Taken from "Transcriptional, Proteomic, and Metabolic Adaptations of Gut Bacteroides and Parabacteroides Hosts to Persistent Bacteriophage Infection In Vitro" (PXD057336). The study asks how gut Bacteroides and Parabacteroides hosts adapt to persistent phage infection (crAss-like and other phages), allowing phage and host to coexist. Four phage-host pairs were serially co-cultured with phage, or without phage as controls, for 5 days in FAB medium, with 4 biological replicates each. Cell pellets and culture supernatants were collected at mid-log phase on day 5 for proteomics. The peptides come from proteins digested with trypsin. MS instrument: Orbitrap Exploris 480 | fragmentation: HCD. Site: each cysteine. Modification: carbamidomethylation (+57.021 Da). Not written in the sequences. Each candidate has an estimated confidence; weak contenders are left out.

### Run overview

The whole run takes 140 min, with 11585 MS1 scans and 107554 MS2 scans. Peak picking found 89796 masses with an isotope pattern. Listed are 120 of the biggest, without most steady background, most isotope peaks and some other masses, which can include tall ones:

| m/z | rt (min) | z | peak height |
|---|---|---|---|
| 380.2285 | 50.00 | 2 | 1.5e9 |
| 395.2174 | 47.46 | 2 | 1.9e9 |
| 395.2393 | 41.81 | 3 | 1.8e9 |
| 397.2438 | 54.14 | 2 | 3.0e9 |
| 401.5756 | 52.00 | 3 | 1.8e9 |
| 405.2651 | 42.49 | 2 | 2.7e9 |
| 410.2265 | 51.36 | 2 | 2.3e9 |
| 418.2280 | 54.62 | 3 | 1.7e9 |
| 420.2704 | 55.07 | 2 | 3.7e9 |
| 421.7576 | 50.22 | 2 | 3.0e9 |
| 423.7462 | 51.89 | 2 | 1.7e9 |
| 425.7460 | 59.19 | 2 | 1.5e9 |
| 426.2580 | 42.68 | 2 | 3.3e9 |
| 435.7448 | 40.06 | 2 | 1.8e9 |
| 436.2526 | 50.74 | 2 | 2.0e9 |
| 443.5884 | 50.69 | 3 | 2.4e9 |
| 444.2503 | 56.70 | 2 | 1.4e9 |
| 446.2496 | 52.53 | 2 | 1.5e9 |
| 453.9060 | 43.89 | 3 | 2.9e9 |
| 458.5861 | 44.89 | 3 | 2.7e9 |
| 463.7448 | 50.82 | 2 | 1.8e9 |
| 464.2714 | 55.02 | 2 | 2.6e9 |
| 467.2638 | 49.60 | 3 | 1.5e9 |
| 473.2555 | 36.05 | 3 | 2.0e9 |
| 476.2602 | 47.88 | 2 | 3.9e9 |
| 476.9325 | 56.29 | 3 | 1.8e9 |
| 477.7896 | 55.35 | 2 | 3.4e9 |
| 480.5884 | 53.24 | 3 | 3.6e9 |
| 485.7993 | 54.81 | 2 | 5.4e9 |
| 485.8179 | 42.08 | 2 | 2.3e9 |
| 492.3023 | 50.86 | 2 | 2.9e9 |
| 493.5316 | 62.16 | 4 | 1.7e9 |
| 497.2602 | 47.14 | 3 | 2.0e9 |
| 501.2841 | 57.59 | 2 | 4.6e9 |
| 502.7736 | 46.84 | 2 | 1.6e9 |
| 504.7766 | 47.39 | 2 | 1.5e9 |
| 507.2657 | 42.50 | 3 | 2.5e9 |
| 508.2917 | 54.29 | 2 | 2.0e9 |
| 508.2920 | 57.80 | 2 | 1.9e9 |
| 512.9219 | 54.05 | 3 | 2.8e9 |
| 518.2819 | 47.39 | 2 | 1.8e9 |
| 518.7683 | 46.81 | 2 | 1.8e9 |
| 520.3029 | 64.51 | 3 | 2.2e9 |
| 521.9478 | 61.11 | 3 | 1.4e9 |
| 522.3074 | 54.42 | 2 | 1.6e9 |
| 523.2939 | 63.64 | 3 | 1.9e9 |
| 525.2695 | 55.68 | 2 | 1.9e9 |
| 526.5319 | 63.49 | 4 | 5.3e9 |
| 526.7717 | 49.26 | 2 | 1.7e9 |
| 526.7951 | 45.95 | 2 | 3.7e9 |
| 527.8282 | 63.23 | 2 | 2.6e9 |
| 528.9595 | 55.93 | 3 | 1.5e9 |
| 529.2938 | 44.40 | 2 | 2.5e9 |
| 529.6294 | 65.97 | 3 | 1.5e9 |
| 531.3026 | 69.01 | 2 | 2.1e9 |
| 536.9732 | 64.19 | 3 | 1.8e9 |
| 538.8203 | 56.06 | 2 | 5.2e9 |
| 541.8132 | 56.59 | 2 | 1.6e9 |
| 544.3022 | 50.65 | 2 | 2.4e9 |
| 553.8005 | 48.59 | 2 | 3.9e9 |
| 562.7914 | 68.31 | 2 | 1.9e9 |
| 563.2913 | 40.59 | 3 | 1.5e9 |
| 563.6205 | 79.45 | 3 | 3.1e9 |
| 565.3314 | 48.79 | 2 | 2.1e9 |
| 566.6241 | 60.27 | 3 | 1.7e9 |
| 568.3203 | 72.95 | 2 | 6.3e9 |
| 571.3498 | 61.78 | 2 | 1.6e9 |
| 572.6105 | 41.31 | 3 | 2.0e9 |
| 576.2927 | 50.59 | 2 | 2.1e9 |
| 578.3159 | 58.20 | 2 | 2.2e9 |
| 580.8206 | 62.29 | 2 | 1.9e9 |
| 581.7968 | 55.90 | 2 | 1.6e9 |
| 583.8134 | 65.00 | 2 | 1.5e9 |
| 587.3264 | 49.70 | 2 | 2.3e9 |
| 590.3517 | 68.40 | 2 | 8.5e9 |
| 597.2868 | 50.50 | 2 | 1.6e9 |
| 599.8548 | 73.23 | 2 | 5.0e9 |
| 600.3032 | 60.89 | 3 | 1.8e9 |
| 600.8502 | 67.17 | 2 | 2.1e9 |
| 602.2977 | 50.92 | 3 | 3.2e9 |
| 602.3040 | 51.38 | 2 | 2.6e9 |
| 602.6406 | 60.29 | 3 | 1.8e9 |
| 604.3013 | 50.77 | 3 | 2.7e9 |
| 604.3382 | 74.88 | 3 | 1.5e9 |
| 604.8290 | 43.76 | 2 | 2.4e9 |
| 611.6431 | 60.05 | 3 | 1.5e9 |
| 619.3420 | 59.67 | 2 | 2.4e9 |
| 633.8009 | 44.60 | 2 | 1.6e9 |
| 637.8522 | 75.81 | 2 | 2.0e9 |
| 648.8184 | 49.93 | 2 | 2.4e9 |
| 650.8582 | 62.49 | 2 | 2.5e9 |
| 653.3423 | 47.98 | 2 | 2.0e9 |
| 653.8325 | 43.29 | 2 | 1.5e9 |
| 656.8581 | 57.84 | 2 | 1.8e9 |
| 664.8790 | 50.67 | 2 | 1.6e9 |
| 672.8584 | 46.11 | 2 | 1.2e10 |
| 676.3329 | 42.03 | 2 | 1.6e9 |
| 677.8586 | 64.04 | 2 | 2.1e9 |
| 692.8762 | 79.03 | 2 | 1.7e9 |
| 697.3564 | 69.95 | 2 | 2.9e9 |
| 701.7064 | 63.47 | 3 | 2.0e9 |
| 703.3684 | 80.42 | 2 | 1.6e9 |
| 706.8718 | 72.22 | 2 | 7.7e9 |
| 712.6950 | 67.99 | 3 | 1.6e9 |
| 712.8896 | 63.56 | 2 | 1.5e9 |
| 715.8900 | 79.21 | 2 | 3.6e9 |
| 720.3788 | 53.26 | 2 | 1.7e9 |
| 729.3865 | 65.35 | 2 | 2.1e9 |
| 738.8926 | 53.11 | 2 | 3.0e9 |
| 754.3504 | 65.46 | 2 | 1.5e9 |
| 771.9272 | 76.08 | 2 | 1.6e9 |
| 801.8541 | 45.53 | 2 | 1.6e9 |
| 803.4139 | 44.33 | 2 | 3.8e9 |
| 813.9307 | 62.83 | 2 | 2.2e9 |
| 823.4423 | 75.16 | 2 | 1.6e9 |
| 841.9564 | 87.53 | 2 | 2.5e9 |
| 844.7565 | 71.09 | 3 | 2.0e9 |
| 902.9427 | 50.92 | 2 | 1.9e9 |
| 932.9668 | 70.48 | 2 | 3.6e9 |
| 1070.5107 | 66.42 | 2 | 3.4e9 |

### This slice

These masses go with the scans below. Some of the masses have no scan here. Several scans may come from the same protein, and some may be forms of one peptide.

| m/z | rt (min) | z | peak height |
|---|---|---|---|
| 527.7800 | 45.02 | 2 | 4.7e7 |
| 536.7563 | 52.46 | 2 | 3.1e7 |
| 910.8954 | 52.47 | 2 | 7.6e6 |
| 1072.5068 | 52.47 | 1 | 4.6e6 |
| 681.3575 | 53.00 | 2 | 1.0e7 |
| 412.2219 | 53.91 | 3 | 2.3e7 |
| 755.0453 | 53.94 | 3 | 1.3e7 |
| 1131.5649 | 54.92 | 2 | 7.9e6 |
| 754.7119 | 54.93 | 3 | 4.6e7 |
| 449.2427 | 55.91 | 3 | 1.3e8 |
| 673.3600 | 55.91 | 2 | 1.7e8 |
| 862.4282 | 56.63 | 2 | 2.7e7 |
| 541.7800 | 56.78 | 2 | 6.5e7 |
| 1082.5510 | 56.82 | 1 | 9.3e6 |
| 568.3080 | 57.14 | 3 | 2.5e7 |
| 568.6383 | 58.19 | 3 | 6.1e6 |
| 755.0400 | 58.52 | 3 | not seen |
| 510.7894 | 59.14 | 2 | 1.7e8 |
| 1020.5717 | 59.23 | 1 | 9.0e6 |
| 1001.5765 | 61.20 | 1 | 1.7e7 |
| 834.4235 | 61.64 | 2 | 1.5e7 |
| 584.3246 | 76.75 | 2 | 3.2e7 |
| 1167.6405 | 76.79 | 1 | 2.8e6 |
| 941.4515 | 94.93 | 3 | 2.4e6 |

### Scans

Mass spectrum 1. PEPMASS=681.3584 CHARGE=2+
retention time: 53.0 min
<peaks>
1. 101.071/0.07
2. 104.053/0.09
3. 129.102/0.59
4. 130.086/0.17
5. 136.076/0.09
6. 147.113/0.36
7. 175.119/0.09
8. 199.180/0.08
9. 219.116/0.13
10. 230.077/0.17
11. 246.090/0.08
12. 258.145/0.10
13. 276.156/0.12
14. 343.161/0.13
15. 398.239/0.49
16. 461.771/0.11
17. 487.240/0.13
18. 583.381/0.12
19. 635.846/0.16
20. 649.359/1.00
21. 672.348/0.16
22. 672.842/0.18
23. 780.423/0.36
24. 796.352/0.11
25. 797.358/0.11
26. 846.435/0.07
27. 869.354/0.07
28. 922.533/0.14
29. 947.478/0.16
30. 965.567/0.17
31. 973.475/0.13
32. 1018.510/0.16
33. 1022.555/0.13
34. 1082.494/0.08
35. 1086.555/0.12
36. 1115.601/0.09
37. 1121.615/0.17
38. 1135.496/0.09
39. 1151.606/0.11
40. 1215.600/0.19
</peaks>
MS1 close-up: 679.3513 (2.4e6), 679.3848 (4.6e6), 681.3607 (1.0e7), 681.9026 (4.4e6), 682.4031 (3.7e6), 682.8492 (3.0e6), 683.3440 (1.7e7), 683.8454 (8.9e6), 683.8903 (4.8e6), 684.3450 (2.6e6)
Best match: M[Oxidation]VVDRLENLEK (fairly high, 90%)
Protein: YhcH/YjgK/YiaL family protein (DWX27_04640, A0A3E4L1E7, Bacteroides intestinalis)
Identified fragments: {"prec-CH4SO++": 649.359, "y1-H2O": 129.102, "y1": 147.113, "b10": 1215.600, "prec-NH3++": 672.842, "y1-NH3": 130.086, "prec-H2O++": 672.348, "b8": 973.475, "b9-CH4SO": 1022.555, "a2": 219.116, "b8++": 487.240, "y2": 276.156, "b9": 1086.555, "b10-CH4SO": 1151.606, "y2-H2O": 258.145, "immonium M": 104.053, "y9": 1115.601}

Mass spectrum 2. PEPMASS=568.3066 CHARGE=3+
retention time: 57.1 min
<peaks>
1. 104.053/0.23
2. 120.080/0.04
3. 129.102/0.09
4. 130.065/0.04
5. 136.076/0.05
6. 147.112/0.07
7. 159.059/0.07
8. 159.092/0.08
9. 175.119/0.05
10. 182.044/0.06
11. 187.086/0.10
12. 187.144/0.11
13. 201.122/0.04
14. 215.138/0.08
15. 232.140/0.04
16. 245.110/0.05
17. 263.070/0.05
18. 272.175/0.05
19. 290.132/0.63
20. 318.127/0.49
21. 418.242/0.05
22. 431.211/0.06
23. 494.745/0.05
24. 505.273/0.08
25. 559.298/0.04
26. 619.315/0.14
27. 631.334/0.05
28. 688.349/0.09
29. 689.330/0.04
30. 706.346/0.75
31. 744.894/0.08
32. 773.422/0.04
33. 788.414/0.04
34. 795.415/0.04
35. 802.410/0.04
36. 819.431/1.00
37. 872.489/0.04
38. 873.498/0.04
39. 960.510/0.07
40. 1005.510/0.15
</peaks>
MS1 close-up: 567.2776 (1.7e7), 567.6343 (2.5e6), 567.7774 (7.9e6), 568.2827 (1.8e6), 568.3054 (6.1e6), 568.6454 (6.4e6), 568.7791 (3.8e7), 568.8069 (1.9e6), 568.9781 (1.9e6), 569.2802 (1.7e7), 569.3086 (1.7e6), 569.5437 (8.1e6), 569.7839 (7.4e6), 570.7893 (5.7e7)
Best match: LTLNGMISQNKNEIK (fairly high, 90%)
Protein: TonB-dependent receptor (DWX27_11340, A0AAQ0LMB8, Bacteroides intestinalis)
Identified fragments: {"immonium M": 104.053, "a2": 187.144, "y12++": 688.349, "y1-H2O": 129.102, "y13++": 744.894, "b2": 215.138, "y8": 960.510, "y1": 147.112, "y11++": 631.334, "y14++": 795.415}
Further peaks fit a co-eluting peptide: MWLSNSSVGR/2 at m/z 568.78, with y1 175.119, y2 232.140, b2 318.127, y4 418.242, b3 431.211, y5 505.273, y6 619.315, y7 706.346, y8 819.431, y9 1005.510

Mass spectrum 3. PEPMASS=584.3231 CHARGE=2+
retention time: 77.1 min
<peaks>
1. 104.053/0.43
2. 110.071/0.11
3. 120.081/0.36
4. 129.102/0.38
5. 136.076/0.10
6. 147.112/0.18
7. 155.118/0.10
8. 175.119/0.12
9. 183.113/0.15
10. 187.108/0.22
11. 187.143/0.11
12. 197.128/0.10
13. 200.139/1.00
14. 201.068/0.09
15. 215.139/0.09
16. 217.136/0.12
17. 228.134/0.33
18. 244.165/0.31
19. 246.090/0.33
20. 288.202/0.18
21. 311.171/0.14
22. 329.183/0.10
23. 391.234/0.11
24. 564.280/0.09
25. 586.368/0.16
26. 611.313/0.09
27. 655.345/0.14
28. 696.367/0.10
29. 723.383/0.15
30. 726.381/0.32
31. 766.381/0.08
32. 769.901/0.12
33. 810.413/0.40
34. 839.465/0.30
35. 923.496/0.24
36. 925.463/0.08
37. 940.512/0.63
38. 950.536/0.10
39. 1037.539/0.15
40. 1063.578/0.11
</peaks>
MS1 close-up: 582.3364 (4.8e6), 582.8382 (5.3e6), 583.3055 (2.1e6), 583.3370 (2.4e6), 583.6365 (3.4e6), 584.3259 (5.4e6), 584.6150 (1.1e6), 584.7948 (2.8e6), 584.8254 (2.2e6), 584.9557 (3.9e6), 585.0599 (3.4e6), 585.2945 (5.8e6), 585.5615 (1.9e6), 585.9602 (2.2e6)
Best match: NLTLAYTFPK (high, 99%)
Protein: TonB-dependent receptor (DWX27_11340, A0AAQ0LMB8, Bacteroides intestinalis)
Identified fragments: {"a2": 200.139, "y8": 940.512, "y1-H2O": 129.102, "immonium F": 120.081, "b2": 228.134, "y6": 726.381, "y2": 244.165, "y7": 839.465, "y1": 147.112, "y5": 655.345, "b3-H2O": 311.171, "y3": 391.234, "internal-LT-CO": 187.143, "internal-LT-H2O": 197.128, "immonium Y": 136.076, "b3": 329.183, "internal-LT": 215.139}
Further peaks fit a co-eluting peptide: MNISYNWLK/2 at m/z 584.80, with b2 246.090, y5 723.383, y6 810.413, y7 923.496, y8 1037.539

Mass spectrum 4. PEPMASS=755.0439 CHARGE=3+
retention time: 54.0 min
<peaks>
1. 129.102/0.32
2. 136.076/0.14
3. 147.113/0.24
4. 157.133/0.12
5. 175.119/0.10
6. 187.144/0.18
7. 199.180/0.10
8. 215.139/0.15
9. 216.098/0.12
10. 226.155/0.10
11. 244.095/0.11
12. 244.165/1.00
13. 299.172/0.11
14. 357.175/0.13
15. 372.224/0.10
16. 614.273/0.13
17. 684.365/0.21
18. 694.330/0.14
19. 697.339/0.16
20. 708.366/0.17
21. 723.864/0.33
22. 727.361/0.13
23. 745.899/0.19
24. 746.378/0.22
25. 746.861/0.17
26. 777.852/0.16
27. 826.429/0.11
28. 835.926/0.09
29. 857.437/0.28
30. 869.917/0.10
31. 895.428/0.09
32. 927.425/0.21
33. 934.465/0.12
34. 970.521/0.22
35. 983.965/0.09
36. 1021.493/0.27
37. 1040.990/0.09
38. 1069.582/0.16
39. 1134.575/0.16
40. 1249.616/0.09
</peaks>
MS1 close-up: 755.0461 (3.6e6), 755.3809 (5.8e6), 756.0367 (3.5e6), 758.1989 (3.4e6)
Best match: ITNTYN[Deamidated]SNDAVVLDGKTPDPK (very low, 30%); else ITNTYNSN[Deamidated]DAVVLDGKTPDPK (very low, 30%); else ITNTYNSNDAVVLDGKTPDPK as its M+1 isotope (very low, 20%); else ITN[Deamidated]TYNSNDAVVLDGKTPDPK (very low, 5%)
Protein: TonB-dependent receptor (DWX27_11340, A0AAQ0LMB8, Bacteroides intestinalis)
Identified fragments for the leading candidate: {"y2": 244.165, "y1-H2O": 129.102, "y8": 857.437, "y1": 147.113, "y9": 970.521, "a2": 187.144, "y10": 1069.582, "b2": 215.139, "immonium Y": 136.076, "y2-H2O": 226.155, "b17-H2O++": 895.428}

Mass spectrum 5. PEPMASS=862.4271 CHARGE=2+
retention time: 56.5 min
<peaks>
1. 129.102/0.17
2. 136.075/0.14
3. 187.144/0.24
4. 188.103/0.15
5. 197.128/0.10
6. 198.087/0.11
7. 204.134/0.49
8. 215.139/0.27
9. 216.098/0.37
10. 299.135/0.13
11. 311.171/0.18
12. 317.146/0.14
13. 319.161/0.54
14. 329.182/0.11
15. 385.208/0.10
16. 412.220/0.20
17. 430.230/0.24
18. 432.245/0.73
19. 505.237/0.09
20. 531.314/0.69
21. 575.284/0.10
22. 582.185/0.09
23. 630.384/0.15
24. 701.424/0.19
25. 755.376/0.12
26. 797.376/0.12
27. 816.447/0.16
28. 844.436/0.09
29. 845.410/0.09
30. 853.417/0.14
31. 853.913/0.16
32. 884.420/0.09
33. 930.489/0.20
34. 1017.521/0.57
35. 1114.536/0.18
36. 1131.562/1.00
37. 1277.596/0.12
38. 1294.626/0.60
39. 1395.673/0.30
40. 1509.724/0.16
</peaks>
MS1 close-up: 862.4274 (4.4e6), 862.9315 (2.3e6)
Best match: ITNTYNSNDAVVLDGK (high, 99%)
Protein: TonB-dependent receptor (DWX27_11340, A0AAQ0LMB8, Bacteroides intestinalis)
Identified fragments: {"y11": 1131.562, "y4": 432.245, "y5": 531.314, "y12": 1294.626, "y10": 1017.521, "y3": 319.161, "y2": 204.134, "internal-TN": 216.098, "y13": 1395.673, "b2": 215.139, "b4": 430.230, "a2": 187.144, "y9": 930.489, "b4-H2O": 412.220, "y7": 701.424, "y11-NH3": 1114.536, "b3-H2O": 311.171, "y1-H2O": 129.102, "prec-NH3++": 853.913, "y14": 1509.724, "y8": 816.447, "internal-TN-CO": 188.103, "y6": 630.384, "prec-H2O++": 853.417, "immonium Y": 136.075, "internal-TNT": 317.146, "internal-TNT-H2O": 299.135, "y15-NH3++": 797.376, "y12-NH3": 1277.596, "b3": 329.182, "internal-TN-H2O": 198.087, "b2-H2O": 197.128, "internal-DAVV": 385.208, "b5-H2O": 575.284}

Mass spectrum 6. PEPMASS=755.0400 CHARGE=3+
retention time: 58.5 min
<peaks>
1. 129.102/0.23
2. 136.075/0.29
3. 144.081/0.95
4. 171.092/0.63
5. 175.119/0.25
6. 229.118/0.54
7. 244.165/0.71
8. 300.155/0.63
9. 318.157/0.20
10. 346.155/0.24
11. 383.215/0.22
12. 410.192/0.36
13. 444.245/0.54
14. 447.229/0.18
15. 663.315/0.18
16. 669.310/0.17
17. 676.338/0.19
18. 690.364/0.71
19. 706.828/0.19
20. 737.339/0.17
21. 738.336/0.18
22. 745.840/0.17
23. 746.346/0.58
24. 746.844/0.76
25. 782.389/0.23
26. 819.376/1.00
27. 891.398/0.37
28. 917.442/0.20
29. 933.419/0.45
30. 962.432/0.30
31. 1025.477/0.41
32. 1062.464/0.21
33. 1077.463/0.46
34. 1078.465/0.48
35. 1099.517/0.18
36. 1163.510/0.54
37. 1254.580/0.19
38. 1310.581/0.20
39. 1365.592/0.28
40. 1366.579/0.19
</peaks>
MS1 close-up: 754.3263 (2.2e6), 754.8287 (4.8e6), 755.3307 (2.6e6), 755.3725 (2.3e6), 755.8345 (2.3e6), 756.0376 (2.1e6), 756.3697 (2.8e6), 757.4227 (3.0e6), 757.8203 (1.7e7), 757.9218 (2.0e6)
Best match: ITNTYNSN[Deamidated]DAVVLDGKTPDPK (very low, 20%); else ITNTYN[Deamidated]SNDAVVLDGKTPDPK (very low, 20%)
Protein: TonB-dependent receptor (DWX27_11340, A0AAQ0LMB8, Bacteroides intestinalis), if the peptide is right
Identified fragments for the leading candidate: {"y2": 244.165, "y3-H2O++": 171.092, "b10-H2O M+1": 1078.465, "b10-H2O": 1077.463, "b8-H2O": 891.398, "immonium Y": 136.075, "y1-H2O": 129.102, "y17++": 917.442}

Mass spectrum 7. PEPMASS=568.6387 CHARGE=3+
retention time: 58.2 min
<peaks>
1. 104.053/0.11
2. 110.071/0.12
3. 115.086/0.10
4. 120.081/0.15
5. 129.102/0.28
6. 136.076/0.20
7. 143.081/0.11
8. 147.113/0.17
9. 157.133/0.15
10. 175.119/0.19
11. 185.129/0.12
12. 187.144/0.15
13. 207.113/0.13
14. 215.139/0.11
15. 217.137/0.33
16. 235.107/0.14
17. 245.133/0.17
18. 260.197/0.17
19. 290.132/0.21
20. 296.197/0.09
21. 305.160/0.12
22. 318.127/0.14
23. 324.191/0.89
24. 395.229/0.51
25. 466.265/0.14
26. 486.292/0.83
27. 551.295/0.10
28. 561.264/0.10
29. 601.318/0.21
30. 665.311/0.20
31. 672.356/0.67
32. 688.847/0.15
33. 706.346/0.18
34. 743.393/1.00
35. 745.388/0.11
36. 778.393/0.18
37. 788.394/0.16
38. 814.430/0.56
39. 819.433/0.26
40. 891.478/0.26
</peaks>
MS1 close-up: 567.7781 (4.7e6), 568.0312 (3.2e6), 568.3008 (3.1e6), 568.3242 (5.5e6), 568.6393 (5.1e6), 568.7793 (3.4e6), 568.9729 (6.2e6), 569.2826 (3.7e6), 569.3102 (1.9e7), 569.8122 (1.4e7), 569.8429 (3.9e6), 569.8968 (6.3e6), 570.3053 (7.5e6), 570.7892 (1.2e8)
Best match: LTLN[Deamidated]GMISQNKNEIK (low, 45%); else LTLNGMISQN[Deamidated]KNEIK (very low, 10%); else LTLNGMISQNKN[Deamidated]EIK (very low, 5%)
Protein: TonB-dependent receptor (DWX27_11340, A0AAQ0LMB8, Bacteroides intestinalis), if the peptide is right
Identified fragments for the leading candidate: {"y1-H2O": 129.102, "b11++": 601.318, "y1": 147.113, "y2": 260.197, "y12++": 688.847, "a2": 187.144, "b2": 215.139, "immonium M": 104.053, "y13++": 745.388}

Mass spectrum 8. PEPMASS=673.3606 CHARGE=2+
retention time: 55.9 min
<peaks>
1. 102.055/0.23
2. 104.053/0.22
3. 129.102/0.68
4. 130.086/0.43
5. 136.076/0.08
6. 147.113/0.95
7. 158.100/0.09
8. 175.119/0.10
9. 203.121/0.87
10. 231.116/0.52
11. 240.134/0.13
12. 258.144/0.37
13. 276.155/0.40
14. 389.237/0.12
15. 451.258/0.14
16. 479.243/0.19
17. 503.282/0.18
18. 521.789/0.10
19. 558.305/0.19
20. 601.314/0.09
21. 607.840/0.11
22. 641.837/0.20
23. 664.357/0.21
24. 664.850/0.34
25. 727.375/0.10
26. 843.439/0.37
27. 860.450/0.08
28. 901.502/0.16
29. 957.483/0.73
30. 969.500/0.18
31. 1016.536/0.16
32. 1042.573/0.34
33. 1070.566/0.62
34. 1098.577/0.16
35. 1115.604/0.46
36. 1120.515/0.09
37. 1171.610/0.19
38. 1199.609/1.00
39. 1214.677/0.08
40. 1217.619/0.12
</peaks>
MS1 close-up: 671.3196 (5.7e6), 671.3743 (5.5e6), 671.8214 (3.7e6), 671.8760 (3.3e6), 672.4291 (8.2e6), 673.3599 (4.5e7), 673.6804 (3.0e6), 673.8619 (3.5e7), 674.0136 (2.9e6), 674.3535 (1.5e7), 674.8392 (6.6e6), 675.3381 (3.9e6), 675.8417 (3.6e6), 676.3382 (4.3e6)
Compared with scan 1, this peptide measures about 16.00 Da lighter. Recurring here: scan 1's y1, y2 and y9. Moved by the same mass, divided by the ion's charge: that scan's b8 to 957.483, b8++ to 479.243, b9 to 1070.566, b10 to 1199.609.
Best match: MVVDRLENLEK (high, 99%)
Protein: YhcH/YjgK/YiaL family protein (DWX27_04640, A0A3E4L1E7, Bacteroides intestinalis)
Identified fragments: {"b10": 1199.609, "y1": 147.113, "a2": 203.121, "b8": 957.483, "y1-H2O": 129.102, "b9": 1070.566, "b2": 231.116, "y9": 1115.604, "y1-NH3": 130.086, "y2": 276.155, "y2-H2O": 258.144, "b7": 843.439, "prec-NH3++": 664.850, "a9": 1042.573, "immonium E": 102.055, "immonium M": 104.053, "prec-H2O++": 664.357, "a10": 1171.610, "b8++": 479.243, "y9++": 558.305, "y4": 503.282, "y7": 901.502, "y8": 1016.536, "y9-NH3": 1098.577, "y7++": 451.258, "y3": 389.237, "y10++": 607.840, "b5": 601.314, "y10": 1214.677}

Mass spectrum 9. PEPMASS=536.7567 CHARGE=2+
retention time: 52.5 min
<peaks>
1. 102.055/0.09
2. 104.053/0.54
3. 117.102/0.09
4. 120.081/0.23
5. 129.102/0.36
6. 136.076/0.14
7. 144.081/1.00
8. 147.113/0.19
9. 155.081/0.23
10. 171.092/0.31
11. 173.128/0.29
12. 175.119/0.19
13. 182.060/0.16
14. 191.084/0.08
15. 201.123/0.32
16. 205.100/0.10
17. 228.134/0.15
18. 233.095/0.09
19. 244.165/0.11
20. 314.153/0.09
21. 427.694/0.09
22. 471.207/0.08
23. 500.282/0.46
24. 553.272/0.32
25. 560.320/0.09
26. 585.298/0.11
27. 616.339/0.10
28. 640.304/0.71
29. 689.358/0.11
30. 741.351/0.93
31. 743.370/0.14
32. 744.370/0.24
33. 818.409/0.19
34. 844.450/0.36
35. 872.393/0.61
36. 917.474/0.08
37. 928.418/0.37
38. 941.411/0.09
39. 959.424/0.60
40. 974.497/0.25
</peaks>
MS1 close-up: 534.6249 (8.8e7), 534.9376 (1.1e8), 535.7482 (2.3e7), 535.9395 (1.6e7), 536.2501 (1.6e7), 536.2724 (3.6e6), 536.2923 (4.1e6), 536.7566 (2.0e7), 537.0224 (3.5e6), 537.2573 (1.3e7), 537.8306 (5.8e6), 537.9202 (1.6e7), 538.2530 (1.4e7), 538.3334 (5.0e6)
Best match: LSMTSGFSSR (high, 99%)
Protein: TonB-dependent receptor (DWX27_11340, A0AAQ0LMB8, Bacteroides intestinalis)
Identified fragments: {"y7": 741.351, "y6": 640.304, "y8": 872.393, "y9": 959.424, "immonium M": 104.053, "y5": 553.272, "b2": 201.123, "a2": 173.128, "immonium F": 120.081, "y1": 175.119, "internal-MT-CO": 205.100, "b3-H2O": 314.153, "y9-H2O": 941.411, "internal-MT": 233.095, "y8-H2O++": 427.694, "y9-H2O++": 471.207}

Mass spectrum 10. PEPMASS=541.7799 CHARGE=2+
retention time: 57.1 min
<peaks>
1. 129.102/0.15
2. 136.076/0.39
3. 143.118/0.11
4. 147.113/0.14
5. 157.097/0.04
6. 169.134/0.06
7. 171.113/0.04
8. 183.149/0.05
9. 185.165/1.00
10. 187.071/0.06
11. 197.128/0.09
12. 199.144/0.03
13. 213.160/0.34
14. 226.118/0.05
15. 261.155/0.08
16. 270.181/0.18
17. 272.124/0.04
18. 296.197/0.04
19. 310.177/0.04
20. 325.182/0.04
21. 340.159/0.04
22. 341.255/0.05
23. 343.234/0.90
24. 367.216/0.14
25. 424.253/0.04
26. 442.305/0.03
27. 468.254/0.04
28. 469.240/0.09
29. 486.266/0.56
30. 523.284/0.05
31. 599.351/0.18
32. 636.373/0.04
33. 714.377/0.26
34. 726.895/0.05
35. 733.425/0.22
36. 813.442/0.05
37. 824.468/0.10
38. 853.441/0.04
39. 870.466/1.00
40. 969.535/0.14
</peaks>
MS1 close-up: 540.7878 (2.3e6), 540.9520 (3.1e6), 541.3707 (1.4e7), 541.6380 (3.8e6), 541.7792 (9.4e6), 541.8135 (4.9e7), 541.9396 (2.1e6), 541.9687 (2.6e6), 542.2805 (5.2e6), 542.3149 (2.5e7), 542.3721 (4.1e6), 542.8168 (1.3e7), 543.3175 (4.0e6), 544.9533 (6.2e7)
Best match: EGYPINVYK (high, 99%)
Protein: TonB-dependent receptor (DWX27_11340, A0AAQ0LMB8, Bacteroides intestinalis)
Identified fragments: {"immonium Y": 136.076, "y6": 733.425, "y1-H2O": 129.102, "y6++": 367.216, "y1": 147.113, "b2": 187.071, "y4": 523.284, "y5": 636.373, "y2": 310.177}
Further peaks fit a co-eluting peptide: IVGVDLPQNK/2 at m/z 541.81, with b2 213.160, y2 261.155, b3 270.181, y4 486.266, y5 599.351, y6 714.377, y7 813.442, y8 870.466, y9 969.535

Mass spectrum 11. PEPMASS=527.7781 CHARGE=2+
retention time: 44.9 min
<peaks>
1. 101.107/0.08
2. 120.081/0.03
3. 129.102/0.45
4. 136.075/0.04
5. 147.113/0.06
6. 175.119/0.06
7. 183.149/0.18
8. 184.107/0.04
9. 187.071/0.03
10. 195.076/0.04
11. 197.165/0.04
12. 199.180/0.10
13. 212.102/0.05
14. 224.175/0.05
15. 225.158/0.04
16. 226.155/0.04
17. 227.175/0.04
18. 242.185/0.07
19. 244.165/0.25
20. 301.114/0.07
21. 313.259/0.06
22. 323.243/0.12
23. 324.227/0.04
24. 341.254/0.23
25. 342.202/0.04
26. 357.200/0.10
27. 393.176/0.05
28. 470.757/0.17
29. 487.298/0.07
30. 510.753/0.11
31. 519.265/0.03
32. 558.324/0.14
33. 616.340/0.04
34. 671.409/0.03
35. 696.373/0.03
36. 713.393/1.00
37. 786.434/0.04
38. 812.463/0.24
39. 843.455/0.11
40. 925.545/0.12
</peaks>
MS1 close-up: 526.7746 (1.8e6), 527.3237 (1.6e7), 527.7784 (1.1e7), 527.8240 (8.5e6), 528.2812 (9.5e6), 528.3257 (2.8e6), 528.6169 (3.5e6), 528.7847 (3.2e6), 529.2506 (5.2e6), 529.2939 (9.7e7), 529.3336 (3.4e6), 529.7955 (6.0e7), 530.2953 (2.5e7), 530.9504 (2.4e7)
Best match: NPGDITNVPK (high, 99%)
Protein: TonB-dependent receptor (DWX27_11340, A0AAQ0LMB8, Bacteroides intestinalis)
Identified fragments: {"y1-H2O": 129.102, "y2": 244.165, "y9++": 470.757, "y5": 558.324, "y8": 843.455, "immonium K": 101.107, "y1": 147.113, "b2": 212.102, "y7": 786.434, "b2-NH3": 195.076, "y2-H2O": 226.155, "a2": 184.107, "prec-NH3++": 519.265, "y6": 671.409}
Further peaks fit a co-eluting peptide: KLVPEGIAAR/2 at m/z 527.32, with y1 175.119, b2 242.185, b3 341.254, y5 487.298, y6 616.340, y7 713.393, y8 812.463, y9 925.545

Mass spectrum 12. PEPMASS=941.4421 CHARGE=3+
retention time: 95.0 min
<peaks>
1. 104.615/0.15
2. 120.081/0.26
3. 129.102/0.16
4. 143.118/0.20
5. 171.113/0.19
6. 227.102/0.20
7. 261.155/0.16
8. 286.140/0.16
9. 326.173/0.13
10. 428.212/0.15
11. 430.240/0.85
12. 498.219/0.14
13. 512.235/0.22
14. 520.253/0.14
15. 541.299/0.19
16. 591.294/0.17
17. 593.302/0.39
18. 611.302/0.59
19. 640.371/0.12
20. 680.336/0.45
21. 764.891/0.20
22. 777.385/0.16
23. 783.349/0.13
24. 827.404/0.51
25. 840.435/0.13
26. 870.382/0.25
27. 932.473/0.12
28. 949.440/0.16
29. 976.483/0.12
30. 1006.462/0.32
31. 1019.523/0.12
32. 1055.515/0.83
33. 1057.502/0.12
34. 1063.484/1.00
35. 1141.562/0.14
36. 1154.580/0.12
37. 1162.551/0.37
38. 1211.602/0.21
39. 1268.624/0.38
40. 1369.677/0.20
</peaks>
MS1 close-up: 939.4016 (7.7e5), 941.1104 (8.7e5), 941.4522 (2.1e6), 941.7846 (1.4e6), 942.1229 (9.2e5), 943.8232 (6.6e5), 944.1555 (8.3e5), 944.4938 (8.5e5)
Best match: GLDPEVGDSPAGTGAGATGGVLDFSYPASR as its M+1 isotope (high, 99%)
Protein: TonB-dependent receptor (DWX27_11340, A0AAQ0LMB8, Bacteroides intestinalis)
Identified fragments: {"y4": 430.240, "y9": 1055.515, "b6": 611.302, "y7": 827.404, "y6": 680.336, "y5": 593.302, "y12": 1268.624, "immonium F": 120.081, "b9": 870.382, "b5": 512.235, "y11": 1211.602, "y13": 1369.677, "internal-PE": 227.102, "a2": 143.118, "b2": 171.113, "b3": 286.140, "internal-PEVGD": 498.219, "internal-LDP": 326.173, "b8": 783.349, "y10": 1154.580, "y21++": 976.483}

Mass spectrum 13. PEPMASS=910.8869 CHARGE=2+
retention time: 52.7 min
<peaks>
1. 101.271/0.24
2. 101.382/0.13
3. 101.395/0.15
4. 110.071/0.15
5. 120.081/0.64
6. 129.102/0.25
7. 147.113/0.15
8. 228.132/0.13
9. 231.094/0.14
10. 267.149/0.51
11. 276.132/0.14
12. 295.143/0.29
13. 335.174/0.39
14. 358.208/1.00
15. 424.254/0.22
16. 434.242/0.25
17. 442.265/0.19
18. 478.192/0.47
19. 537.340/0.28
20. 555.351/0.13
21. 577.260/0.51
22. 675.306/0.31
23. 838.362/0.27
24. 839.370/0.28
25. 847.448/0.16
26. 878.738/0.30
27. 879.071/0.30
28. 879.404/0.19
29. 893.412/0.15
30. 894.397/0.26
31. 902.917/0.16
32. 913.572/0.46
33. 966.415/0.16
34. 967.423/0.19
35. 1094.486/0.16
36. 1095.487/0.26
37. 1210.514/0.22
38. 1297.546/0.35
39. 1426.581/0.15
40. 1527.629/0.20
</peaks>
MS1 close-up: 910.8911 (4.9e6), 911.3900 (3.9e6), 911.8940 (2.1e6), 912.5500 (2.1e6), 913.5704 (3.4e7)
Best match: FFTESDGAQYGNNQDK (fairly high, 90%)
Protein: TonB-dependent receptor (DWX27_11340, A0AAQ0LMB8, Bacteroides intestinalis)
Identified fragments: {"immonium F": 120.081, "a2": 267.149, "y6": 675.306, "b2": 295.143, "y7 M+1": 839.370, "y7": 838.362, "y1-H2O": 129.102, "y8 M+1": 967.423, "y10": 1094.486, "y8": 966.415, "y1": 147.113}

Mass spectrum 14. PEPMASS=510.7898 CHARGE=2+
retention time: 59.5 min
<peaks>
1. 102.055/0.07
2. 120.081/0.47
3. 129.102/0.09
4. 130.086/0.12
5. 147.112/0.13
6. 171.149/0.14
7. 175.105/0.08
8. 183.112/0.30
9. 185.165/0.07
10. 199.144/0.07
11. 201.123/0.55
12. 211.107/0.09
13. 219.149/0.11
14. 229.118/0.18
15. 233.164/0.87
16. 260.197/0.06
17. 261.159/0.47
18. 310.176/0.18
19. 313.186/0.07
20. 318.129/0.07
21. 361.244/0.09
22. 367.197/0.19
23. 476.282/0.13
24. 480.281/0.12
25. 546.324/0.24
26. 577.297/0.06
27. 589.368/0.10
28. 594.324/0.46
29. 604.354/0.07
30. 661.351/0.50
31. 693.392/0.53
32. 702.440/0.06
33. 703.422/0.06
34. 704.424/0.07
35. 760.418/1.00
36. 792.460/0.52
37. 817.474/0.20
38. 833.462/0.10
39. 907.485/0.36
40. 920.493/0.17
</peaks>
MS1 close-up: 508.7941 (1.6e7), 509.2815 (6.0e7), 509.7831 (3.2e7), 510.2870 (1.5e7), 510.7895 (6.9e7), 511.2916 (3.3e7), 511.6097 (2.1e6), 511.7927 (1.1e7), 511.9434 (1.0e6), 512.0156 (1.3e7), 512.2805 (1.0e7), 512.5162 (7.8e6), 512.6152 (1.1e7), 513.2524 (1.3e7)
Best match: EVVVNIGYK (fairly high, 90%)
Protein: Small ribosomal subunit protein bS1 (DW712_15635, A0A414L768, Bacteroides intestinalis)
Identified fragments: {"a2": 201.123, "y6": 693.392, "y7": 792.460, "y5": 594.324, "y3": 367.197, "y2": 310.176, "b2": 229.118, "y1": 147.112, "y4": 480.281, "y1-NH3": 130.086, "b2-H2O": 211.107, "y1-H2O": 129.102, "a1": 102.055, "internal-VVN": 313.186, "y5-NH3": 577.297}

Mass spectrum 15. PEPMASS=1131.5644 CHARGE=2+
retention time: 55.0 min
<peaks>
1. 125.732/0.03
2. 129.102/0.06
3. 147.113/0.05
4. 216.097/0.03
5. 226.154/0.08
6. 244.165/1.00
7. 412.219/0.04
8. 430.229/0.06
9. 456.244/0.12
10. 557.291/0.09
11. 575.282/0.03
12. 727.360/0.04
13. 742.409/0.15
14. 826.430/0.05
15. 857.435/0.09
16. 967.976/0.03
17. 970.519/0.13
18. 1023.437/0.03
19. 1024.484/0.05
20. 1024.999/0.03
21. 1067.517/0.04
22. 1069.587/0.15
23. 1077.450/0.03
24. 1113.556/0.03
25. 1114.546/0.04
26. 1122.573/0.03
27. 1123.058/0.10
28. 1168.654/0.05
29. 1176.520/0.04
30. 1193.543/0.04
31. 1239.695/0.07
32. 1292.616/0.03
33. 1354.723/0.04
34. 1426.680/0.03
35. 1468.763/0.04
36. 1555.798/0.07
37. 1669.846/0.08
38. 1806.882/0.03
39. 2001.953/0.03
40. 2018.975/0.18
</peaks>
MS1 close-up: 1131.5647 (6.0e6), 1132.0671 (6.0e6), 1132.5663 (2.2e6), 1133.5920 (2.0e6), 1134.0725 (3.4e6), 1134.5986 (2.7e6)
Relative to scan 5, the neutral mass is about 538.27 Da heavier. The peaks in common include scan 5's b4. Shifted by that mass: that scan's y2 to 742.409 (y7 here), y3 to 857.435 (y8 here), y4 to 970.519 (y9 here), y5 to 1069.587 (y10 here), y6 to 1168.654 (y11 here).
Best match: ITNTYNSNDAVVLDGKTPDPK (high, 99%)
Protein: TonB-dependent receptor (DWX27_11340, A0AAQ0LMB8, Bacteroides intestinalis)
Identified fragments: {"y2": 244.165, "b19": 2018.975, "y7": 742.409, "y10": 1069.587, "y9": 970.519, "y4": 456.244, "prec-NH3++": 1123.058, "y5": 557.291, "y8": 857.435, "y2-H2O": 226.154, "y16": 1669.846, "y15": 1555.798, "y12": 1239.695, "y1-H2O": 129.102, "b4": 430.229, "y11": 1168.654, "y1": 147.113, "b4-H2O": 412.219, "y13": 1354.723, "y14": 1468.763, "b11-NH3": 1176.520, "b11": 1193.543, "internal-TN": 216.097, "b5-H2O": 575.282, "b17": 1806.882, "b9": 1023.437, "b19-NH3": 2001.953, "b10-NH3": 1077.450, "b12": 1292.616}

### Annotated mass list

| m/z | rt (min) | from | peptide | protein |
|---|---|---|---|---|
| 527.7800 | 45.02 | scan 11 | NPGDITNVPK | TonB-dependent receptor (A0AAQ0LMB8) |
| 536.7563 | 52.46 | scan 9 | LSMTSGFSSR | TonB-dependent receptor (A0AAQ0LMB8) |
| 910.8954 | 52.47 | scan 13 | FFTESDGAQYGNNQDK | TonB-dependent receptor (A0AAQ0LMB8) |
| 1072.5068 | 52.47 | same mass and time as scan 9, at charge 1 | LSMTSGFSSR | TonB-dependent receptor (A0AAQ0LMB8) |
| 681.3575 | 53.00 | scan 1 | M[Oxidation]VVDRLENLEK | YhcH/YjgK/YiaL family protein (A0A3E4L1E7) |
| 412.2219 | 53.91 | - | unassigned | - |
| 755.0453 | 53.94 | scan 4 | ITNTYN[Deamidated]SNDAVVLDGKTPDPK (modification uncertain) | TonB-dependent receptor (A0AAQ0LMB8) |
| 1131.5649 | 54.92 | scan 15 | ITNTYNSNDAVVLDGKTPDPK | TonB-dependent receptor (A0AAQ0LMB8) |
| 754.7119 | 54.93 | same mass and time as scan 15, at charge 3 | ITNTYNSNDAVVLDGKTPDPK | TonB-dependent receptor (A0AAQ0LMB8) |
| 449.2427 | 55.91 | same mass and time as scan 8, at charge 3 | MVVDRLENLEK | YhcH/YjgK/YiaL family protein (A0A3E4L1E7) |
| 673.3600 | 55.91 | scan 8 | MVVDRLENLEK | YhcH/YjgK/YiaL family protein (A0A3E4L1E7) |
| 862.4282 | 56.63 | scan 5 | ITNTYNSNDAVVLDGK | TonB-dependent receptor (A0AAQ0LMB8) |
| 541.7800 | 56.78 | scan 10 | EGYPINVYK | TonB-dependent receptor (A0AAQ0LMB8) |
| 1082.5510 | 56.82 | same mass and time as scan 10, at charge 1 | EGYPINVYK | TonB-dependent receptor (A0AAQ0LMB8) |
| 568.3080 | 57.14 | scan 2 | LTLNGMISQNKNEIK | TonB-dependent receptor (A0AAQ0LMB8) |
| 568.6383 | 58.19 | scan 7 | LTLN[Deamidated]GMISQNKNEIK (only a guess) | TonB-dependent receptor (A0AAQ0LMB8), if the peptide is right |
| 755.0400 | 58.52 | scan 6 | ITNTYNSN[Deamidated]DAVVLDGKTPDPK (only a guess) | TonB-dependent receptor (A0AAQ0LMB8), if the peptide is right |
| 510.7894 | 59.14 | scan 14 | EVVVNIGYK | Small ribosomal subunit protein bS1 (A0A414L768) |
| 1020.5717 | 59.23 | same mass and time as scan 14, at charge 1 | EVVVNIGYK | Small ribosomal subunit protein bS1 (A0A414L768) |
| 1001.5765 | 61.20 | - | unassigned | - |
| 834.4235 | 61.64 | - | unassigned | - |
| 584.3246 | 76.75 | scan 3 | NLTLAYTFPK | TonB-dependent receptor (A0AAQ0LMB8) |
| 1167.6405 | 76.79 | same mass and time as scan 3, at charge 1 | NLTLAYTFPK | TonB-dependent receptor (A0AAQ0LMB8) |
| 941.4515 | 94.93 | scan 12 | GLDPEVGDSPAGTGAGATGGVLDFSYPASR as its M+1 isotope | TonB-dependent receptor (A0AAQ0LMB8) |

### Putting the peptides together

- Scans 2, 3, 4, 5, 9, 10, 11, 12, 13 and 15: 9 peptides of TonB-dependent receptor (DWX27_11340, A0AAQ0LMB8, Bacteroides intestinalis). These scans cover residues 708-717, 745-759, 777-785, 808-828, 862-877, 886-895, 919-928 and 956-985 of its 995 residues. Scans 6 and 7 may belong here too.